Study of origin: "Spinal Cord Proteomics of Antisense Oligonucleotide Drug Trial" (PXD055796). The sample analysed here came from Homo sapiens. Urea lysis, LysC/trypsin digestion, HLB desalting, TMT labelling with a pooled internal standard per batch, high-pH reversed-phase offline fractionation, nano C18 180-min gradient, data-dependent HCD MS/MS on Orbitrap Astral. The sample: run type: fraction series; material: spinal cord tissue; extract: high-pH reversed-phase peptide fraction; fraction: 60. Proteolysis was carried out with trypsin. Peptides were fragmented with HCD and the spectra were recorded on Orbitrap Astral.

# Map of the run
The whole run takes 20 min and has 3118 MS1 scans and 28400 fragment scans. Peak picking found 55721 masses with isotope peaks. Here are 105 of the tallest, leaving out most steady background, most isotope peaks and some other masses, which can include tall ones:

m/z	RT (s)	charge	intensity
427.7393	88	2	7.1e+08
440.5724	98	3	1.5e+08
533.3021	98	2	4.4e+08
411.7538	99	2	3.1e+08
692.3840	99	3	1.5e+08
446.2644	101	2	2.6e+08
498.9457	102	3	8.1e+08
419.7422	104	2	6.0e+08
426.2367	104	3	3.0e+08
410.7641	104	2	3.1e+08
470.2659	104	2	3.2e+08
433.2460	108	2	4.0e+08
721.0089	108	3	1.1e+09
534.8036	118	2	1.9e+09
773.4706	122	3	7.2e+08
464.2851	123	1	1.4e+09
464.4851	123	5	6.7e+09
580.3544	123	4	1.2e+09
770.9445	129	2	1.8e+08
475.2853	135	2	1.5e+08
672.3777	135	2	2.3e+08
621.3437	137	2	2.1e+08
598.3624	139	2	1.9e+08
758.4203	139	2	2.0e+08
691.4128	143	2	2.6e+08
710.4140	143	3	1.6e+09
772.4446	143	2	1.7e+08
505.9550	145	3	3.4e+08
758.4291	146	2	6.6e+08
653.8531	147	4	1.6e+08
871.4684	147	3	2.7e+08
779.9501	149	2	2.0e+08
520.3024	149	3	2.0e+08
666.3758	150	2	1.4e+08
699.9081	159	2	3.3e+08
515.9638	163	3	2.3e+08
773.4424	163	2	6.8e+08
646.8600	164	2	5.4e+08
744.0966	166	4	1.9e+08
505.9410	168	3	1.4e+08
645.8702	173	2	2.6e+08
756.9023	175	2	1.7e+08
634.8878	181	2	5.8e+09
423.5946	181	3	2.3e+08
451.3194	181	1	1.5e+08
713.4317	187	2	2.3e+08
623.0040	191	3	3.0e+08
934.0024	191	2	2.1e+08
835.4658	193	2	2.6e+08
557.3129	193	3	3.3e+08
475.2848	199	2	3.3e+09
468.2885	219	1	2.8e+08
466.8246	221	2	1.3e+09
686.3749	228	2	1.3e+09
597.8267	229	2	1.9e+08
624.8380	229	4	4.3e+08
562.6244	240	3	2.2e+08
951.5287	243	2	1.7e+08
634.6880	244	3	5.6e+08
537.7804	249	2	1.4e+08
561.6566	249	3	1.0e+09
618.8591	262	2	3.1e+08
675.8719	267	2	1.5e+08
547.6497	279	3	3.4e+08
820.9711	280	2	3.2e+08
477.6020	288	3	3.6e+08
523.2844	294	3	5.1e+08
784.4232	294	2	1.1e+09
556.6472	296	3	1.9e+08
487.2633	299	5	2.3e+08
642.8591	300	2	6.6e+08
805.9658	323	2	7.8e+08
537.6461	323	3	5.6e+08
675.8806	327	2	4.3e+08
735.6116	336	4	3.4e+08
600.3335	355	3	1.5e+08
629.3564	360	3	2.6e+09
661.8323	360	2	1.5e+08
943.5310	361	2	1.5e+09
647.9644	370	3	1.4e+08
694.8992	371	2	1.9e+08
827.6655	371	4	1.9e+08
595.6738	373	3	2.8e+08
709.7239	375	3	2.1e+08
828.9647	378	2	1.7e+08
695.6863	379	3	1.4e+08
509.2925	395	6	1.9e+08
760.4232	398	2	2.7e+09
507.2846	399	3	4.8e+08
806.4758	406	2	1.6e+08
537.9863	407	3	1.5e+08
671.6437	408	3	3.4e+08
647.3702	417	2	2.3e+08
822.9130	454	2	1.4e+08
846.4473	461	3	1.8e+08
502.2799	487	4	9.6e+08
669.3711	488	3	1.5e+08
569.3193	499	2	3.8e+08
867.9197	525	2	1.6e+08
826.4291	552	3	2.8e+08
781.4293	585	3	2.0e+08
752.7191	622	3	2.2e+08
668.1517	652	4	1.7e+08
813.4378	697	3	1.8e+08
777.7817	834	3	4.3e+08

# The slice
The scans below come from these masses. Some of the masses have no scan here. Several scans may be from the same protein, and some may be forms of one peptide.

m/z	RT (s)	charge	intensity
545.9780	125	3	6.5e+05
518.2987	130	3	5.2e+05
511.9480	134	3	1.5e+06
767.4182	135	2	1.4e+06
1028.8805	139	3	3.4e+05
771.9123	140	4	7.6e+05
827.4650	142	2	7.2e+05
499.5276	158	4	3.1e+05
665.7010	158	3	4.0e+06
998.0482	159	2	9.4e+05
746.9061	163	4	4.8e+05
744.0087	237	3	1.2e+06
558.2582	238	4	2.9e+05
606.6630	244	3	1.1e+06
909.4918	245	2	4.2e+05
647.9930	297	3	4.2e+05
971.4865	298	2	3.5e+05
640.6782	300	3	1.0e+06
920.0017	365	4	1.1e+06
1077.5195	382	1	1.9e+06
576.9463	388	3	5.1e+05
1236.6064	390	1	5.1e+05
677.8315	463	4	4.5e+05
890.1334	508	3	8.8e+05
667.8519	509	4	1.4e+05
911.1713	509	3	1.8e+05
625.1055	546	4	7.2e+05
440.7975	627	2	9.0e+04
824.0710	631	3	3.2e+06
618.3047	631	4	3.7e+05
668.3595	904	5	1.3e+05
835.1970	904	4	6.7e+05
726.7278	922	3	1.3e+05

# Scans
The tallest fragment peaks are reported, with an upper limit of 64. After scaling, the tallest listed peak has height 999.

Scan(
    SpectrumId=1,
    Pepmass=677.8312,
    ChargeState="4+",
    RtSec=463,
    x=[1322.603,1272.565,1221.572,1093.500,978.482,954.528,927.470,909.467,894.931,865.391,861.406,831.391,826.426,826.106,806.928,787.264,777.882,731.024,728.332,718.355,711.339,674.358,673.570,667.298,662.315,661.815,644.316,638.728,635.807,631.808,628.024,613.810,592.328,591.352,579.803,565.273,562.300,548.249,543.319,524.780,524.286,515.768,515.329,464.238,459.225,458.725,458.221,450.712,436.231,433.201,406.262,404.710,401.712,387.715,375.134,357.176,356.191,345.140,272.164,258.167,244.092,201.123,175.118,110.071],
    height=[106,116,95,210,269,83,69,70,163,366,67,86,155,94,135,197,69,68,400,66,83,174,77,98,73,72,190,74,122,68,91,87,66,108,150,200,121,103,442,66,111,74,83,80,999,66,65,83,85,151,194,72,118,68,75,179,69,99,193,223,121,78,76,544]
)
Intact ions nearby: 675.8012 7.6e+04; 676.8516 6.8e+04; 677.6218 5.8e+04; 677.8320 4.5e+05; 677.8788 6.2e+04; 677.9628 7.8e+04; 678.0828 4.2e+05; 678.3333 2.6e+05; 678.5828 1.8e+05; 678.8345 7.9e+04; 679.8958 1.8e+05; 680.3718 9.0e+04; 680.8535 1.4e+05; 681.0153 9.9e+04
Marked peaks:
ion	m/z
immonium H	110.07
y1	175.12
int(VT)	201.12
int(QD)	244.09
b2²⁺	272.16
int(TQD)	345.14
int(QDL)	357.18
int(MQD)	375.13
b4²⁺	401.71
b1	406.26
y6²⁺	433.20
y3	436.23
b5-NH3²⁺	450.71
int(QEVT)	458.22
b5²⁺	459.23
a2	515.33
b6²⁺	515.77
b2	543.32
y4-NH3	548.25
y4	565.27
b7²⁺	579.80
b8-NH3²⁺	635.81
b8²⁺	644.32
y10²⁺	661.82
y10²⁺+i	662.32
p-NH3⁴⁺	673.57
b3	674.36
y11²⁺	711.34
y5	728.33
y13-NH3²⁺	831.39
y6	865.39
y7	978.48
y8	1093.50
y9	1221.57
y10	1322.60
Suggested sequence: (+304.21)-THMQDLQEVTQDLHYENFR
Reliability: 99%

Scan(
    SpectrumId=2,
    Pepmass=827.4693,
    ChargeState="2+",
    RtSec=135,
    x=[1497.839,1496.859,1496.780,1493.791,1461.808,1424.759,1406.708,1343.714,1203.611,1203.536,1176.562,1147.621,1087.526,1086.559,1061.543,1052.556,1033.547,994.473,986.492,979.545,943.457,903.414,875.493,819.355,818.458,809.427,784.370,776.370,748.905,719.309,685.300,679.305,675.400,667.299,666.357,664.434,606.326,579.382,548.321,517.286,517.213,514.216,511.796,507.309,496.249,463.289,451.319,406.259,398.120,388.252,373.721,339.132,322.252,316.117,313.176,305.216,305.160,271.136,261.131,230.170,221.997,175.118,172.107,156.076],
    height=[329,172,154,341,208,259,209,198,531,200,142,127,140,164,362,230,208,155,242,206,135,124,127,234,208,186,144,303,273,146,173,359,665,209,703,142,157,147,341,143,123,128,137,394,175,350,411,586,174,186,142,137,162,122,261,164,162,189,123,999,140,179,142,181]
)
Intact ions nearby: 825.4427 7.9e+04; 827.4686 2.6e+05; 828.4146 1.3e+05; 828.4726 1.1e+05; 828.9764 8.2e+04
Marked peaks:
ion	m/z
intact tag	305.22
b1	406.26
y1	451.32
b2	507.31
y8-NH3²⁺	517.29
y4	664.43
b4	675.40
p-H2O²⁺	818.46
b6	875.49
y7	979.55
y8-NH3	1033.55
b8	1061.54
y9	1147.62
b10	1203.61
Suggested sequence: (+304.21)-TTPAAEDAAAK(+304.21)
Reliability: 99%

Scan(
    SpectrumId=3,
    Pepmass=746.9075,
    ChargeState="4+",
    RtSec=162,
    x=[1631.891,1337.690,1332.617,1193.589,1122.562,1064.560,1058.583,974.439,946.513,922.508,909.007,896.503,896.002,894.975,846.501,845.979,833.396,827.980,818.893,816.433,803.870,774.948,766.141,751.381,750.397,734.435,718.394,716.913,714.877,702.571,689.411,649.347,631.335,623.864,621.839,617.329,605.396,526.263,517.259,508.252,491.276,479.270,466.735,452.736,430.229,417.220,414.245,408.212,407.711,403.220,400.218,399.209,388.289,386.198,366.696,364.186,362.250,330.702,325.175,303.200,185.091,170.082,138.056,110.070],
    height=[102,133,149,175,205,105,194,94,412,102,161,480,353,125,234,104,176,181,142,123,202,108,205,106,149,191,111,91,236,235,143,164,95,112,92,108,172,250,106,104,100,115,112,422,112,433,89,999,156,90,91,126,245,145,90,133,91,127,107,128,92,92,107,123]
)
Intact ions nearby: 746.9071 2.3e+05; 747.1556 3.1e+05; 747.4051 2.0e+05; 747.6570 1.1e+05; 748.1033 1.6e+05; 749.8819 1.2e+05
Marked peaks:
ion	m/z
y3²⁺	303.20
b2	491.28
y3	605.40
b4-H2O	631.34
b4	649.35
y4	734.44
b5	750.40
int(PATGSK(+304.21))	846.50
y12²⁺	896.50
y6	946.51
y16-H2O²⁺	1058.58
b9	1122.56
b10	1193.59
Suggested sequence: (+304.21)-GEGTTTAEAAPATGSK(+304.21)PDEPGK(+304.21)
Reliability: 90%

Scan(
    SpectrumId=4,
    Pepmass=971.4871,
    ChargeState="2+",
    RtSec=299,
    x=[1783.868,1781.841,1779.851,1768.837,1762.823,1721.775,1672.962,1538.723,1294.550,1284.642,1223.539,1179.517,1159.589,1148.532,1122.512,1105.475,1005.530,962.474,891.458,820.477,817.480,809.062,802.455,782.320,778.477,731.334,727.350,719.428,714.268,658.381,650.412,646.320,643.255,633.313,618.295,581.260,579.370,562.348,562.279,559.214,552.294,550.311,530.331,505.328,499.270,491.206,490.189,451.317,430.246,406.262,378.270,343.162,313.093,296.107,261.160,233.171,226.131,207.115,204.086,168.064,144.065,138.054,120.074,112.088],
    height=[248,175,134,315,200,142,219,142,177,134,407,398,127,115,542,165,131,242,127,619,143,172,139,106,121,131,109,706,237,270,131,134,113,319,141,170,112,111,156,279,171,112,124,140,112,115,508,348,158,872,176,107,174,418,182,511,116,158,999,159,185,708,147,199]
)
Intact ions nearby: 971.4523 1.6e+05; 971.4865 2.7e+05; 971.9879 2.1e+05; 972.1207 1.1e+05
Marked peaks:
ion	m/z
immonium R-NH3	112.09
a1	378.27
b1	406.26
b2	505.33
y4	562.28
y5	633.31
b4	719.43
b5-H2O	802.46
b5	820.48
p-H2O²⁺	962.47
y10-NH3	1105.48
y10	1122.51
y11	1223.54
Suggested sequence: (+304.21)-TVVDTPGYGDAINC(+57.02)R
Reliability: 85%

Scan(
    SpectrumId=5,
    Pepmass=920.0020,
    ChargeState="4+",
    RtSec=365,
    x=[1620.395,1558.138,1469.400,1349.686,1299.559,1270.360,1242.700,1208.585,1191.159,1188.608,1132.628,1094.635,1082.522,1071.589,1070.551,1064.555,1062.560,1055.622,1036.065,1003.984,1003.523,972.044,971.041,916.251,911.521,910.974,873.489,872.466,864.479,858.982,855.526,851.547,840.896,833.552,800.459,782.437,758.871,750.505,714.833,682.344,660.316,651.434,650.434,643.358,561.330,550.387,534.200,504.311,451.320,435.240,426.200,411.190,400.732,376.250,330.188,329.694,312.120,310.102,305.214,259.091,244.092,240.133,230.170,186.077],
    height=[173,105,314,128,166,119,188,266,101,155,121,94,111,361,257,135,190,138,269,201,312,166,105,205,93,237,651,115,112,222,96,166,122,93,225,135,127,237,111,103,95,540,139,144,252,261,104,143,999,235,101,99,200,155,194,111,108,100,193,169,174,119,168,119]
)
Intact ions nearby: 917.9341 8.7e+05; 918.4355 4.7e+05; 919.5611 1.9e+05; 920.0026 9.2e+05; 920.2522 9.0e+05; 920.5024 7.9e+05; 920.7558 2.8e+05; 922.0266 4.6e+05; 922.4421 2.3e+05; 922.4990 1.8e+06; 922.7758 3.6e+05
Marked peaks:
ion	m/z
int(PAA)	240.13
int(DQ)	244.09
int(EE)	259.09
intact tag	305.21
b1	376.25
y1	451.32
b2	504.31
y2	550.39
b3	561.33
y3	651.43
y4	750.51
b6-H2O	782.44
b6	800.46
y5-H2O	833.55
y5	851.55
int(PK(+304.21)PVE)	855.53
b12-H2O²⁺	864.48
b12²⁺	873.49
b15²⁺	1036.07
b9-NH3	1070.55
b16²⁺	1071.59
y7	1094.64
b19²⁺	1191.16
b22²⁺	1349.69
Suggested sequence: (+304.21)-AQGPAASAEEPK(+304.21)PVEAPAAN(+0.98)SDQTVTVK(+304.21)
Reliability: 90%

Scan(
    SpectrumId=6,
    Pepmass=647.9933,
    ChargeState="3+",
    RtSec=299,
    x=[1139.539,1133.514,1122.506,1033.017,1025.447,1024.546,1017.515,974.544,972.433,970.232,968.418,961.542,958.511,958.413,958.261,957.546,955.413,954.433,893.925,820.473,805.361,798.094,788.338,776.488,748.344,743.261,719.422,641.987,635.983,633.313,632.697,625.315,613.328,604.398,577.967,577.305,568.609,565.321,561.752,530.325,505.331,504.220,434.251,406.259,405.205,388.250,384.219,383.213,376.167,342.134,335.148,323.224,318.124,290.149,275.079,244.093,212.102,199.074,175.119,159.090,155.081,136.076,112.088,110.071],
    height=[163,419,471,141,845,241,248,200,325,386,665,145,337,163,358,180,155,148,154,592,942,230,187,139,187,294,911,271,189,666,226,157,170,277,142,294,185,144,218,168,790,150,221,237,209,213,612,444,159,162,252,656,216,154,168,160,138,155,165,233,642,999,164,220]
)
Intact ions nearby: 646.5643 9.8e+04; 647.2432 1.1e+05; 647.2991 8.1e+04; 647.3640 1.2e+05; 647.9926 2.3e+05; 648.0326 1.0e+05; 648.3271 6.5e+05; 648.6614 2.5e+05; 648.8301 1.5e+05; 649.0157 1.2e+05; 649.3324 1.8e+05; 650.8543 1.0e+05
The same neutral mass as scan 4, at another charge and at about the same time. Recurring here: scan 4's b1, b2, b4, b5, y5 and y10.
Marked peaks:
ion	m/z
immonium R-NH3	112.09
immonium Y	136.08
int(PG)	155.08
y1	175.12
int(GDA)	244.09
int(NC(+57.02))	275.08
y2-NH3	318.12
y2	335.15
b1	406.26
y9-H2O²⁺	504.22
b2	505.33
y10²⁺	561.75
b3	604.40
y5	633.31
p-H2O³⁺	641.99
b4	719.42
y6	748.34
y7-NH3	788.34
y7	805.36
b5	820.47
y8	968.42
b7	974.54
y9	1025.45
y10	1122.51
Suggested sequence: (+304.21)-TVVDTPGYGDAINC(+57.02)R
Reliability: 99%

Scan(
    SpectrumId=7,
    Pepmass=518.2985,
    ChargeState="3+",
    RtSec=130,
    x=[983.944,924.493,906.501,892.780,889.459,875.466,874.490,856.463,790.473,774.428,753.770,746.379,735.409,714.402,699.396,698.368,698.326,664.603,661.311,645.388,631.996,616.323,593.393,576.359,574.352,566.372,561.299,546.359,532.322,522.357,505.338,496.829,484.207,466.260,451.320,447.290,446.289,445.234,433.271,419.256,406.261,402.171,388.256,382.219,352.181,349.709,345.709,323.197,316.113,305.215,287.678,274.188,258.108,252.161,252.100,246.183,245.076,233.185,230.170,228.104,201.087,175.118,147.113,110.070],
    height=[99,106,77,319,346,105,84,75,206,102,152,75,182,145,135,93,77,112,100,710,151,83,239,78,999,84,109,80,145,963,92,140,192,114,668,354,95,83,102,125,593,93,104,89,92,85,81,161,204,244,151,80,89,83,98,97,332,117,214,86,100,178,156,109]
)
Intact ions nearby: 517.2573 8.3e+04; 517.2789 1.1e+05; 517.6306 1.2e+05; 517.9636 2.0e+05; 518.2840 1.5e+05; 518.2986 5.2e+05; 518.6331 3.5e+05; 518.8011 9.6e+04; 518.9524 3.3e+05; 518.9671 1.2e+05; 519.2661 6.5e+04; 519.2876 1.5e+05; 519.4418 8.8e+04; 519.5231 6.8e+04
Relative to scan 2, the neutral mass is about 101.05 Da lighter. Recurring here: scan 2's b1 and y1. Shifted by that mass: that scan's b4 to 574.35 (b3 here), b6 to 774.43 (b5 here).
Marked peaks:
ion	m/z
int(AE)	201.09
int(ED)	245.08
int(DAA)	258.11
intact tag	305.22
int(AED)	316.11
b1	406.26
y1	451.32
int(PAAED)	484.21
y2	522.36
a3	546.36
b3	574.35
y3	593.39
b4	645.39
b5	774.43
b6	889.46
Suggested sequence: (+304.21)-TPAAEDAAAK(+304.21)
Reliability: 99%

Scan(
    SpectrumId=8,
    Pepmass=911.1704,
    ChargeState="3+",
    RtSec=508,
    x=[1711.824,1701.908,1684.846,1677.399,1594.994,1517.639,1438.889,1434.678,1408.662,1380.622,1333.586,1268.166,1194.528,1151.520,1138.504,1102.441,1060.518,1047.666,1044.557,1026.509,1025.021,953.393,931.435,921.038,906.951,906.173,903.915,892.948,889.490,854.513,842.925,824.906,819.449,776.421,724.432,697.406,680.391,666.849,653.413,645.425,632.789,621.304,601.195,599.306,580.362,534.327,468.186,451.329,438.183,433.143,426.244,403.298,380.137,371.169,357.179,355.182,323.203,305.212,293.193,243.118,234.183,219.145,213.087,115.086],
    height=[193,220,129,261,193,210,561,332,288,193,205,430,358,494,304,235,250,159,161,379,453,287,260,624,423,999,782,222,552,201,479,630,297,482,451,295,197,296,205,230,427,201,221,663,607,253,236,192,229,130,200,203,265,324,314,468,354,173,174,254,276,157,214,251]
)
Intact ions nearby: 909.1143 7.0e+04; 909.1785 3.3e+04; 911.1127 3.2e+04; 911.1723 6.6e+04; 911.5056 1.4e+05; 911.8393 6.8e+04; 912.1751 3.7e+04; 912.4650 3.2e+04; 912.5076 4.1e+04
Marked peaks:
ion	m/z
intact tag	305.21
y1	451.33
y2	580.36
b4	776.42
b9²⁺	842.93
b10²⁺	906.95
y10²⁺	921.04
y6	1047.67
y8	1594.99
b9	1684.85
Suggested sequence: (+304.21)-VENEDMN(+0.98)K(+304.21)DQILLEK(+304.21)
Reliability: 95%

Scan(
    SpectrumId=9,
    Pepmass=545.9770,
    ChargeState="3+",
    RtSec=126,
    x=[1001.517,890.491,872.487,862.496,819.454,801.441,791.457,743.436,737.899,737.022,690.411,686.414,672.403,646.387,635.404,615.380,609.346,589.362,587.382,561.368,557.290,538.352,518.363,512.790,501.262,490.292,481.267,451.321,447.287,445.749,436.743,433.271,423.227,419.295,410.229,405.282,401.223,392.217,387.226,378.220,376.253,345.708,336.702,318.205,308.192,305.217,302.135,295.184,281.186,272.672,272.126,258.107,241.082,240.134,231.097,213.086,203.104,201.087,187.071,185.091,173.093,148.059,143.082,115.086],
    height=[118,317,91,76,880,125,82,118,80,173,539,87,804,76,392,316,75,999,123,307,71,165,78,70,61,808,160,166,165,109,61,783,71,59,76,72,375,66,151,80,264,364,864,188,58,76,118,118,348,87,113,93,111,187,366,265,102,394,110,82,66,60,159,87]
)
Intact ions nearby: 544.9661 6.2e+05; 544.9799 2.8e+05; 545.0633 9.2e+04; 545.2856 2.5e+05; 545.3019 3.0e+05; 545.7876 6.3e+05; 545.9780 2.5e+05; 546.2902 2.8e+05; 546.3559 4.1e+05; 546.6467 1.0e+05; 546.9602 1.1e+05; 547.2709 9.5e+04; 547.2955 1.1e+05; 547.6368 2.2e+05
Marked peaks:
ion	m/z
y3²⁺	318.21
b1	376.25
a2	419.30
b2	447.29
y1	451.32
y2	538.35
a4	587.38
b4	615.38
y3	635.40
b5	686.41
b6	743.44
b7	872.49
b8	1001.52
Suggested sequence: (+304.21)-AAPAAGEEPSK(+304.21)
Reliability: 99%

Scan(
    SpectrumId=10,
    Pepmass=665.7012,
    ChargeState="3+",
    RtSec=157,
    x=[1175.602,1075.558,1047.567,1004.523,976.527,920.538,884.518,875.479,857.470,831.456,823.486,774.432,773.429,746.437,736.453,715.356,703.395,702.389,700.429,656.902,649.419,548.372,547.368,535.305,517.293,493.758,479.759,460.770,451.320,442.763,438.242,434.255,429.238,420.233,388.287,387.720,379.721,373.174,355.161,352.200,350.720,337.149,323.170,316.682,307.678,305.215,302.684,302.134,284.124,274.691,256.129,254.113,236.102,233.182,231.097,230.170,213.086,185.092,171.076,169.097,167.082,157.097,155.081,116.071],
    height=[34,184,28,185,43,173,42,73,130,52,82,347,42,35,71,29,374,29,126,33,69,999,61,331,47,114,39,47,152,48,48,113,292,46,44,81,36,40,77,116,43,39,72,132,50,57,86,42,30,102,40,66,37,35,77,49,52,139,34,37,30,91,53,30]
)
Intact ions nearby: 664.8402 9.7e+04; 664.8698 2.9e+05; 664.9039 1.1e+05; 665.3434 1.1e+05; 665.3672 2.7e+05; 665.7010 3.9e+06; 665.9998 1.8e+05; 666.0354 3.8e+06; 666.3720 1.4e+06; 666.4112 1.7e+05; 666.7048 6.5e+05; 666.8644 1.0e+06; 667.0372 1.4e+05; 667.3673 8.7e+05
Marked peaks:
ion	m/z
int(PS-CO)	157.10
int(PS-H2O)	167.08
int(PA)	169.10
int(PS)	185.09
int(TE-H2O)	213.09
int(TE)	231.10
int(APS)	256.13
y2²⁺	274.69
int(ATE-H2O)	284.12
int(ATE)	302.13
intact tag	305.22
int(AATE)	373.17
b1	434.26
y1	451.32
y6²⁺	460.77
b2-H2O	517.29
b2	535.31
y2	548.37
y3	649.42
b4	703.40
y4	736.45
a5	746.44
b5	774.43
y5	823.49
b6-H2O	857.47
b6	875.48
y6	920.54
a7	976.53
b7	1004.52
a8	1047.57
b8	1075.56
Suggested sequence: (+304.21)-ETPAATEAPSSTPK(+304.21)
Reliability: 99%

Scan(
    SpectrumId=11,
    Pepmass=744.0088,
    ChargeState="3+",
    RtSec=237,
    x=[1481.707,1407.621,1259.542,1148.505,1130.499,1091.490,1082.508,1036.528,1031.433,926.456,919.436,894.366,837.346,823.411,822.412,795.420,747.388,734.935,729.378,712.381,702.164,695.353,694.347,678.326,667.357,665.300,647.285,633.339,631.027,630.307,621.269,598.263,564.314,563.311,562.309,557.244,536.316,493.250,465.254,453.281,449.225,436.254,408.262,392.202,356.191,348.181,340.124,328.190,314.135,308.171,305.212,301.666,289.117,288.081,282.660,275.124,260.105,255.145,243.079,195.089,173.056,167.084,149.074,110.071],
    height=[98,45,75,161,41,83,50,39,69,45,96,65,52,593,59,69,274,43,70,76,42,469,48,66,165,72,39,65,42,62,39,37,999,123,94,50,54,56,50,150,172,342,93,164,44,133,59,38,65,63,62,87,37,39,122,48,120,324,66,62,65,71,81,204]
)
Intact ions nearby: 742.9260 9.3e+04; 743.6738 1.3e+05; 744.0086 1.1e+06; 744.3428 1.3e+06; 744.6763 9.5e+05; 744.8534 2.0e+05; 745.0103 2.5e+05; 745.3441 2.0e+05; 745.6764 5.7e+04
Marked peaks:
ion	m/z
immonium H	110.07
int(GD)	173.06
int(GH)	195.09
y2	255.15
int(QM)	260.11
int(HH)	275.12
int(DGD)	288.08
intact tag	305.21
int(LGH)	308.17
y3	392.20
a1	408.26
b1	436.25
y4	449.23
a2	536.32
y5	562.31
b2	564.31
a3	667.36
b3-NH3	678.33
b3	695.35
y8	747.39
a4	795.42
b4	823.41
y10	919.44
b6	1082.51
y12	1091.49
y13-H2O	1130.50
y13	1148.51
y14-NH3	1259.54
Suggested sequence: (+304.21)-MQMQMQGGDGDGGALGHHV
Reliability: 99%

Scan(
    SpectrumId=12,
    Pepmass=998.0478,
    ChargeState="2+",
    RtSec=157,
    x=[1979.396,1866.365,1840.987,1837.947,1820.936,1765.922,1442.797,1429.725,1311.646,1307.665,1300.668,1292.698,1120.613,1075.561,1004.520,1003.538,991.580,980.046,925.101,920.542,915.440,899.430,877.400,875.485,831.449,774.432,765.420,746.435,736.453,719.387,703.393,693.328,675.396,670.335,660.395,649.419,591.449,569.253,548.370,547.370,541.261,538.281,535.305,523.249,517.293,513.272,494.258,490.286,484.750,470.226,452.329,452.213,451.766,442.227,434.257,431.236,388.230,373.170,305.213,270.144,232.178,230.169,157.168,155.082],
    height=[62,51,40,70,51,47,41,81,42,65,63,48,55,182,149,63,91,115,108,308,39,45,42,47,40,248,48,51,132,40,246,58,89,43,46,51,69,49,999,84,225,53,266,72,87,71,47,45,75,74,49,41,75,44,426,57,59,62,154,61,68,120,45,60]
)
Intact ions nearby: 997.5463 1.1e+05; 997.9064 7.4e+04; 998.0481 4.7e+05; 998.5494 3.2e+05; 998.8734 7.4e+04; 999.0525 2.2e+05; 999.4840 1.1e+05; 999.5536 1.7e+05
The same neutral mass as scan 10, in a different charge state and at about the same time. Recurring here: that scan's b5, b6, b7, b8, y2, y3, y4 and y6.
Marked peaks:
ion	m/z
int(TPA)	270.14
intact tag	305.21
int(AATE)	373.17
b1	434.26
int(PAATE)	470.23
b2-H2O	517.29
b2	535.31
int(PAATEA)	541.26
y2	548.37
y3	649.42
a4	675.40
b4	703.39
y4	736.45
a5	746.44
b5	774.43
b6	875.49
y6	920.54
y7	991.58
b7	1004.52
b8	1075.56
y8	1120.61
y10	1292.70
b12-H2O	1429.73
y12-H2O	1442.80
Suggested sequence: (+304.21)-ETPAATEAPSSTPK(+304.21)
Reliability: 99%

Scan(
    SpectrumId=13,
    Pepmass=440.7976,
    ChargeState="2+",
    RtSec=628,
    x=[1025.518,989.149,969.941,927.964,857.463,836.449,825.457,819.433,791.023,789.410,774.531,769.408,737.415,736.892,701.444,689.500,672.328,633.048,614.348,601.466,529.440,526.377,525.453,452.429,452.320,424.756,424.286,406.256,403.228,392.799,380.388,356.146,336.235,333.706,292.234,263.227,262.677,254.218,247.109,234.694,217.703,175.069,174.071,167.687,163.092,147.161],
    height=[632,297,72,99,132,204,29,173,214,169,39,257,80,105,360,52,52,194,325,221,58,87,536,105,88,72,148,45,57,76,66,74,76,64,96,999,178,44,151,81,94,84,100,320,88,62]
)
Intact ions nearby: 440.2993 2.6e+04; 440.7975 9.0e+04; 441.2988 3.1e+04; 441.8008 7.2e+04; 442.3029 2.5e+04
Marked peaks: no ion series assigned
Suggested sequence: no confident match

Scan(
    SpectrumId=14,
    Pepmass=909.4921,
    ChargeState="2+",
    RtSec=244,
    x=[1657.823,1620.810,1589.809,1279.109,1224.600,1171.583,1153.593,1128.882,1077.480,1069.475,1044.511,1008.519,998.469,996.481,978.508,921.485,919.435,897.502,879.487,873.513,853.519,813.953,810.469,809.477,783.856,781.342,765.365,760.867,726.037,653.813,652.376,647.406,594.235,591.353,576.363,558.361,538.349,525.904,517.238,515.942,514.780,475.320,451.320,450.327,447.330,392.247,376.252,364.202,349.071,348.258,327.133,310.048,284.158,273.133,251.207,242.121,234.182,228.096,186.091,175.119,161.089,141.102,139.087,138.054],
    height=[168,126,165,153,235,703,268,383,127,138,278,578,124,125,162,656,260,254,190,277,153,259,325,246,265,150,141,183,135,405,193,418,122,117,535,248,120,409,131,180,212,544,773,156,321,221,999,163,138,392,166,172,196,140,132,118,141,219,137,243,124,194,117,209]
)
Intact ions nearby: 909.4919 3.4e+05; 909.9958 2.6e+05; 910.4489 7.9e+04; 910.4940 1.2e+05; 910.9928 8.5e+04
Marked peaks:
ion	m/z
a1	348.26
b1	376.25
a2	447.33
y1	451.32
b2	475.32
b3-H2O	558.36
b3	576.36
b4	647.41
b5	810.47
b6-H2O	879.49
b6	897.50
y5	921.49
y6	1008.52
y7	1171.58
y8-H2O	1224.60
Suggested sequence: (+304.21)-AVTAYSPEDEK(+304.21)
Reliability: 99%

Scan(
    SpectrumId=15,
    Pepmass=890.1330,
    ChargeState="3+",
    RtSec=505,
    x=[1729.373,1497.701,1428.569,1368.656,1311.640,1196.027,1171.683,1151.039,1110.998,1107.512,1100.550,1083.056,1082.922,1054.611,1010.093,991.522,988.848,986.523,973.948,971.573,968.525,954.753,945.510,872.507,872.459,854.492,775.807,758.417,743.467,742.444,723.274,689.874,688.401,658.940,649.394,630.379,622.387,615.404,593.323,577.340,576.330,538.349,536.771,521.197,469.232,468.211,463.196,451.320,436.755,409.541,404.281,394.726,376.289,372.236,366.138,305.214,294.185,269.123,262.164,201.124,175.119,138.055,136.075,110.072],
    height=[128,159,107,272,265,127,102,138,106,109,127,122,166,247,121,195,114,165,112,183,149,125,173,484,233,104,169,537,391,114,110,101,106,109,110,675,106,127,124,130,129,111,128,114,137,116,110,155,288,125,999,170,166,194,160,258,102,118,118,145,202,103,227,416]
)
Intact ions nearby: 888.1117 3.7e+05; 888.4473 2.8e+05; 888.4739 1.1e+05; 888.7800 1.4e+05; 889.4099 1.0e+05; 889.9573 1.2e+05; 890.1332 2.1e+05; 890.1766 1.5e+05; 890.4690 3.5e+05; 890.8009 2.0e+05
Marked peaks:
ion	m/z
y1	175.12
int(VT)	201.12
int(GPN)	269.12
intact tag	305.21
a1	376.29
b1	404.28
int(PEIE)	469.23
b3	630.38
b4	743.47
y7	758.42
b5-H2O	854.49
y8	872.46
b5	872.51
b6	971.57
b7-H2O	1054.61
y10	1100.55
b8	1171.68
y12	1311.64
y13	1368.66
y14	1497.70
Suggested sequence: (+304.21)-VPEIEVTVEGPNNNNPQTSAVR
Reliability: 99%

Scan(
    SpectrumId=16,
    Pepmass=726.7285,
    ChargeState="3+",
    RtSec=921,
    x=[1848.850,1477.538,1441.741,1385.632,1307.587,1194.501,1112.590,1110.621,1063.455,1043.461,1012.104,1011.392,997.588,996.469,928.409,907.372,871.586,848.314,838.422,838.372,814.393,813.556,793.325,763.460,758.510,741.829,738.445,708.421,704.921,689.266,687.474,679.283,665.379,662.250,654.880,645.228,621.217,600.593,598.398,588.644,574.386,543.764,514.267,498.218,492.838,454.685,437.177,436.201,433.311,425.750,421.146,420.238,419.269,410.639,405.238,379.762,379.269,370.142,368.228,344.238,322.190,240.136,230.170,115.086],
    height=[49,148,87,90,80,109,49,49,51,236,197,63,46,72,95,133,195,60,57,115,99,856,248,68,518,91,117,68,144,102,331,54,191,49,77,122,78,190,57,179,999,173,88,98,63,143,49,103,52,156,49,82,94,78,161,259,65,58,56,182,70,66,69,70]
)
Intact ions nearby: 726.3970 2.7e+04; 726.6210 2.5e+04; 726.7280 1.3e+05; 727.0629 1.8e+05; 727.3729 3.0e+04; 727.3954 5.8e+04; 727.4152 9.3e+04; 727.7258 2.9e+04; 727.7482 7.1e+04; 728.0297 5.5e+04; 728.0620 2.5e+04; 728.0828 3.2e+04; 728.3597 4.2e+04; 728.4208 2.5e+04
Marked peaks:
ion	m/z
a2	433.31
y3	436.20
b3	574.39
y5-NH3	662.25
y5	679.28
b4	687.47
b5	758.51
y6	793.33
b6	871.59
y7	907.37
y9	1063.46
y10	1194.50
y11	1307.59
Suggested sequence: (+304.21)-GVLIALLMGVNNNETC(+57.02)R
Reliability: 99%

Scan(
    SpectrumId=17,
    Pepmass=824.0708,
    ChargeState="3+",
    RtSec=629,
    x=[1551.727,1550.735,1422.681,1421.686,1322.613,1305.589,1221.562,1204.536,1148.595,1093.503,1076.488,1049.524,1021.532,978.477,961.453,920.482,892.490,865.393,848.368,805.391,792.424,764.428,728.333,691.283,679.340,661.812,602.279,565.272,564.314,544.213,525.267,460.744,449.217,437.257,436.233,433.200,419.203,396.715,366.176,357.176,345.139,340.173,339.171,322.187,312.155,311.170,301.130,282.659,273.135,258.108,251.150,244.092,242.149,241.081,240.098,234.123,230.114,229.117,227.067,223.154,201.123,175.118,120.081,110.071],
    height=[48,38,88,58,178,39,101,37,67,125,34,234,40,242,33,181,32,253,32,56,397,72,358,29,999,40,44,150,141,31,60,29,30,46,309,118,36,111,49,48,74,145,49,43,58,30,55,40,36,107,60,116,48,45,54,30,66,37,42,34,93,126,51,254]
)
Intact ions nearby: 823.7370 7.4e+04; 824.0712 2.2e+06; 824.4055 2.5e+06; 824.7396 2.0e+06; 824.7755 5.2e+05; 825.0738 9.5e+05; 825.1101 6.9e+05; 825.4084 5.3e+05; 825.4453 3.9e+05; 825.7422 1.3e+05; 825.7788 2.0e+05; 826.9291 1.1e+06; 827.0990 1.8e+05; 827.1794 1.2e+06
Relative to scan 1, the neutral mass is about 238.11 Da lighter. Recurring here: scan 1's y5, y6, y6²⁺, y7, y8, y9, y10 and y10²⁺.
Marked peaks:
ion	m/z
immonium H	110.07
immonium F	120.08
y1	175.12
int(VT)	201.12
int(LH-CO)	223.15
int(DL)	229.12
int(TQ)	230.11
int(QE-H2O)	240.10
int(LQ)	242.15
int(QD)	244.09
int(LH)	251.15
int(QE)	258.11
int(HY-CO)	273.14
int(HY)	301.13
y2	322.19
int(TQD)	345.14
int(QDL)	357.18
int(DLH)	366.18
y3-NH3	419.20
y6²⁺	433.20
y3	436.23
int(HYEN)	544.21
b2	564.31
y4	565.27
y9-H2O²⁺	602.28
y10²⁺	661.81
b3	679.34
y5	728.33
a4	764.43
b4	792.42
y6-NH3	848.37
y6	865.39
a5	892.49
b5	920.48
y7-NH3	961.45
y7	978.48
a6	1021.53
b6	1049.52
y8-NH3	1076.49
y8	1093.50
b7	1148.60
y9-NH3	1204.54
y9	1221.56
y10-NH3	1305.59
y10	1322.61
y11	1421.69
y11+i	1422.68
y12	1550.74
y12+i	1551.73
Suggested sequence: (+304.21)-MQDLQEVTQDLHYENFR
Reliability: 99%

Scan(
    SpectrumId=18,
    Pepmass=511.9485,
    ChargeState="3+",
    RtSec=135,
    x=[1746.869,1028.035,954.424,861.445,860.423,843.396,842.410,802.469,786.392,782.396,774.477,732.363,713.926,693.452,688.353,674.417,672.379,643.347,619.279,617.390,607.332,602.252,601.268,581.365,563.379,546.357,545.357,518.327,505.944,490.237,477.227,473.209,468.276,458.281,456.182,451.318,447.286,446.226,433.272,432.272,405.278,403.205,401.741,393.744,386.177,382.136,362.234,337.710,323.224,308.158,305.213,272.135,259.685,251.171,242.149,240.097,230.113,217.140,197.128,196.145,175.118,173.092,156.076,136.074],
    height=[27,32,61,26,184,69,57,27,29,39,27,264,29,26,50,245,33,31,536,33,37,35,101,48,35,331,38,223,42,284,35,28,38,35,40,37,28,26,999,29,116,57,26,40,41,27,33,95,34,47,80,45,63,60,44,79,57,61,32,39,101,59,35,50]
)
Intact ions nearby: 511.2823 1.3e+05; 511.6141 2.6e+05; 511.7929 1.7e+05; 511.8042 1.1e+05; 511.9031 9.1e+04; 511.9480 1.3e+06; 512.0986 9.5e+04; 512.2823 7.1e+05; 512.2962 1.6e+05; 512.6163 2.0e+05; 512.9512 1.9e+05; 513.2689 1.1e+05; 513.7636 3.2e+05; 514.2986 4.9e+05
Marked peaks:
ion	m/z
y1	175.12
int(IQ)	242.15
y2-NH3	272.14
intact tag	305.21
y3-NH3	386.18
y3	403.21
a1	405.28
b1	433.27
y4-NH3	473.21
y4	490.24
p-H2O³⁺	505.94
b2	546.36
y5-H2O	601.27
y5-NH3	602.25
y5	619.28
b3	674.42
y6	732.36
a4	774.48
b4	802.47
y7-H2O	842.41
y7-NH3	843.40
y7	860.42
Suggested sequence: (+304.21)-QIQQLESNNR
Reliability: 99%

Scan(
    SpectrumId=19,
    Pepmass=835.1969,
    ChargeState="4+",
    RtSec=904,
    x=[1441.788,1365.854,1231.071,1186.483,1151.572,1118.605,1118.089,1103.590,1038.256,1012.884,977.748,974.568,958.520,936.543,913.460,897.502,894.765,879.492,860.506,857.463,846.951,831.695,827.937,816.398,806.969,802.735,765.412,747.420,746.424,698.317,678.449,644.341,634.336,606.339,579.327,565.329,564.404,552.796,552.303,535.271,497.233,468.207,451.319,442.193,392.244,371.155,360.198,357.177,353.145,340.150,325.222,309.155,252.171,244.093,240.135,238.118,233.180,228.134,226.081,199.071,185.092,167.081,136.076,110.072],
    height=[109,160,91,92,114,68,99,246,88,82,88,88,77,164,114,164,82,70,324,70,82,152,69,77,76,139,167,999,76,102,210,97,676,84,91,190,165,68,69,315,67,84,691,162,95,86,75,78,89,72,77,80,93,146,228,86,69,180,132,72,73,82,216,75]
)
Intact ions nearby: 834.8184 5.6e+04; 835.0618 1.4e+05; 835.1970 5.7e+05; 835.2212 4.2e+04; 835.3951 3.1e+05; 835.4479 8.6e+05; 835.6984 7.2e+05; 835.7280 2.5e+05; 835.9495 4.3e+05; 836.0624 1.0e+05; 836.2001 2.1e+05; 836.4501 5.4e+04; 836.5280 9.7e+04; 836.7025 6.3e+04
Marked peaks:
ion	m/z
immonium Y	136.08
int(PS-H2O)	167.08
int(PS)	185.09
int(NE-H2O)	226.08
int(LN)	228.13
int(APA)	240.14
int(NE)	244.09
int(LNE)	357.18
int(PSAD)	371.16
a1	392.24
int(PSADA)	442.19
y1	451.32
b2	535.27
y2	564.40
a3	606.34
b3	634.34
int(PAALYQ)	644.34
y3	678.45
b4	747.42
b5	860.51
y13²⁺	897.50
b7	1103.59
y18²⁺	1118.09
y9	1441.79
Suggested sequence: (+304.21)-DDVILNEPSADAPAALYQTIEENIK(+304.21)
Reliability: 90%

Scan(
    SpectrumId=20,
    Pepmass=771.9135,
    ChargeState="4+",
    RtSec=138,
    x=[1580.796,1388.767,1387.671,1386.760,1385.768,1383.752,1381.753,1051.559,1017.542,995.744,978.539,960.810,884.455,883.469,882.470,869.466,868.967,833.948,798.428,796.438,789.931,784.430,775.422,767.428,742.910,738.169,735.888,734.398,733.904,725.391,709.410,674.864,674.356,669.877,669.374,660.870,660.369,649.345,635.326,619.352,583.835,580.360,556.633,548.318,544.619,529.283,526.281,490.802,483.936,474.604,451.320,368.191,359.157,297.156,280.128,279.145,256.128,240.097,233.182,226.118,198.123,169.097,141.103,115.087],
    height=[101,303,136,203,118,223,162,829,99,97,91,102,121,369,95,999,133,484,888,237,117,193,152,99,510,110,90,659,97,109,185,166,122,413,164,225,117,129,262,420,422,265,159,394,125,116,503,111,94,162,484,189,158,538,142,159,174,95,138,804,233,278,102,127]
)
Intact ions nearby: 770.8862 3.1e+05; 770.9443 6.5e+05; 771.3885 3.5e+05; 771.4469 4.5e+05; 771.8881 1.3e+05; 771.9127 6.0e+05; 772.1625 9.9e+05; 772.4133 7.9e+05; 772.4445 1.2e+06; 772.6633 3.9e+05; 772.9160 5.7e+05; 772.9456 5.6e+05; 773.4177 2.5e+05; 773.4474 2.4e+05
Marked peaks:
ion	m/z
int(AP-CO)	141.10
int(AP)	169.10
int(PQ-CO)	198.12
int(PQ)	226.12
int(PAS)	256.13
int(APQ)	297.16
int(TEQ)	359.16
int(QAAP)	368.19
y1	451.32
b4²⁺	490.80
y7²⁺	526.28
b5²⁺	548.32
y2	580.36
b6²⁺	583.84
b7²⁺	619.35
b8-H2O²⁺	660.87
b8²⁺	669.88
y10²⁺	674.36
y3	709.41
b9-H2O²⁺	725.39
b9²⁺	734.40
y4	796.44
b10²⁺	798.43
b11²⁺	833.95
b12²⁺	869.47
y5	883.47
b15²⁺	1017.54
y7	1051.56
Suggested sequence: (+304.21)-K(+304.21)GEGDAATEQAAPQAPASSEEK(+304.21)
Reliability: 99%

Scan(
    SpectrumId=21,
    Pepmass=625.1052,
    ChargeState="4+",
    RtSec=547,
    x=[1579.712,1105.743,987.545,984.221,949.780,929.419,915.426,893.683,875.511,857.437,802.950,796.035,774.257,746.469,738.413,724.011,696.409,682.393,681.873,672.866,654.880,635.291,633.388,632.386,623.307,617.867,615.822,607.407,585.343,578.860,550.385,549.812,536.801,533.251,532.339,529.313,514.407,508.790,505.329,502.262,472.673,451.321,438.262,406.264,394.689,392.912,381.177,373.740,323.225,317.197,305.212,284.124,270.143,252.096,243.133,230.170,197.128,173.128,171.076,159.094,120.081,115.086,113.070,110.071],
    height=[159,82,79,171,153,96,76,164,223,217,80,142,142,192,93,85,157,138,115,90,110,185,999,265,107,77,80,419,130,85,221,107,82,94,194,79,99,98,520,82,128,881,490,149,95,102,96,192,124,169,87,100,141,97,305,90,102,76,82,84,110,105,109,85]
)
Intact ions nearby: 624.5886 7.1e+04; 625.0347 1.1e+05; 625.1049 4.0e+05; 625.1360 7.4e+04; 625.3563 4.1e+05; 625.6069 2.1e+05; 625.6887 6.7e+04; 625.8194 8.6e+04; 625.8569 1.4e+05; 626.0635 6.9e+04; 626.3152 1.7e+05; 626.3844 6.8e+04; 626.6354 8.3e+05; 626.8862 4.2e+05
Marked peaks:
ion	m/z
int(IE)	243.13
intact tag	305.21
b1	406.26
y5-H2O²⁺	438.26
y1	451.32
b2	505.33
y2	550.39
y3	607.41
b3	633.39
y9²⁺	682.39
b4	746.47
y12-H2O²⁺	802.95
b5	875.51
Suggested sequence: (+304.21)-TVQIEASTVEIEER(+0.98)GVK(+304.21)
Reliability: 90%

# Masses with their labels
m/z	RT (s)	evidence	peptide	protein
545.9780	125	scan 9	(+304.21)-AAPAAGEEPSK(+304.21)	BASP1
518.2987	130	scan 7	(+304.21)-TPAAEDAAAK(+304.21)	GAP43
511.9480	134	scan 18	(+304.21)-QIQQLESNNR	ROCK2
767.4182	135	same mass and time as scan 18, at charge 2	(+304.21)-QIQQLESNNR	ROCK2
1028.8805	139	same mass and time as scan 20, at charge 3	(+304.21)-K(+304.21)GEGDAATEQAAPQAPASSEEK(+304.21)	GAP43
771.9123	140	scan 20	(+304.21)-K(+304.21)GEGDAATEQAAPQAPASSEEK(+304.21)	GAP43
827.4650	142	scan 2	(+304.21)-TTPAAEDAAAK(+304.21)	GAP43
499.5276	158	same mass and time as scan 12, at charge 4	(+304.21)-ETPAATEAPSSTPK(+304.21)	BASP1
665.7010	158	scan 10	(+304.21)-ETPAATEAPSSTPK(+304.21)	BASP1
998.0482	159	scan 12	(+304.21)-ETPAATEAPSSTPK(+304.21)	BASP1
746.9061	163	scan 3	(+304.21)-GEGTTTAEAAPATGSK(+304.21)PDEPGK(+304.21)	GAP43
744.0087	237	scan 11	(+304.21)-MQMQMQGGDGDGGALGHHV	SEPTIN2
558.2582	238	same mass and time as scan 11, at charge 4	(+304.21)-MQMQMQGGDGDGGALGHHV	SEPTIN2
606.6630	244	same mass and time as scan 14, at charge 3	(+304.21)-AVTAYSPEDEK(+304.21)	KIAA0513
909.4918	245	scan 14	(+304.21)-AVTAYSPEDEK(+304.21)	KIAA0513
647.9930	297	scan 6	(+304.21)-TVVDTPGYGDAINC(+57.02)R	SEPTIN2
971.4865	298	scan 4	(+304.21)-TVVDTPGYGDAINC(+57.02)R	SEPTIN2
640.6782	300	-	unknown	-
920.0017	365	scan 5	(+304.21)-AQGPAASAEEPK(+304.21)PVEAPAAN(+0.98)SDQTVTVK(+304.21)	BASP1
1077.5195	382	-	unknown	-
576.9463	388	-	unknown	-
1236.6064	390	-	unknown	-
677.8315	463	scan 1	(+304.21)-THMQDLQEVTQDLHYENFR	SEPTIN2
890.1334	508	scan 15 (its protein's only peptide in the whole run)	(+304.21)-VPEIEVTVEGPNNNNPQTSAVR	GTF2I (rests on one peptide)
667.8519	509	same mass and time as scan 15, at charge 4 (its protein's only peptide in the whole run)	(+304.21)-VPEIEVTVEGPNNNNPQTSAVR	GTF2I (rests on one peptide)
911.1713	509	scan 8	(+304.21)-VENEDMN(+0.98)K(+304.21)DQILLEK(+304.21)	SEPTIN2
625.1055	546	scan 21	(+304.21)-TVQIEASTVEIEER(+0.98)GVK(+304.21)	SEPTIN2
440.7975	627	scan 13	unknown	-
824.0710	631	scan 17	(+304.21)-MQDLQEVTQDLHYENFR	SEPTIN2
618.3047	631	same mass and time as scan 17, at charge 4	(+304.21)-MQDLQEVTQDLHYENFR	SEPTIN2
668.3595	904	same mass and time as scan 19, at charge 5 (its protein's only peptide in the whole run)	(+304.21)-DDVILNEPSADAPAALYQTIEENIK(+304.21)	ITM2B (rests on one peptide)
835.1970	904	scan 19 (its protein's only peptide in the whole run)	(+304.21)-DDVILNEPSADAPAALYQTIEENIK(+304.21)	ITM2B (rests on one peptide)
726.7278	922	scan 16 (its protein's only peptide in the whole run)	(+304.21)-GVLIALLMGVNNNETC(+57.02)R	BAG5 (rests on one peptide)

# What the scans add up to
- Scans 1, 4, 6, 8, 11, 17 and 21: 6 peptides of Septin-2 (SEPTIN2, Q15019). These scans cover residues 78-94, 98-112, 282-300, 311-325 and 343-361 of its 361 residues.
- Scans 2, 3, 7 and 20: 4 peptides of Neuromodulin (GAP43, P17677). These scans cover residues 82-103, 113-134 and 180-190 of its 238 residues.
- Scans 5, 9, 10 and 12: 3 peptides of Brain acid soluble protein 1 (BASP1, P80723). These scans cover residues 133-143 and 185-226 of its 227 residues.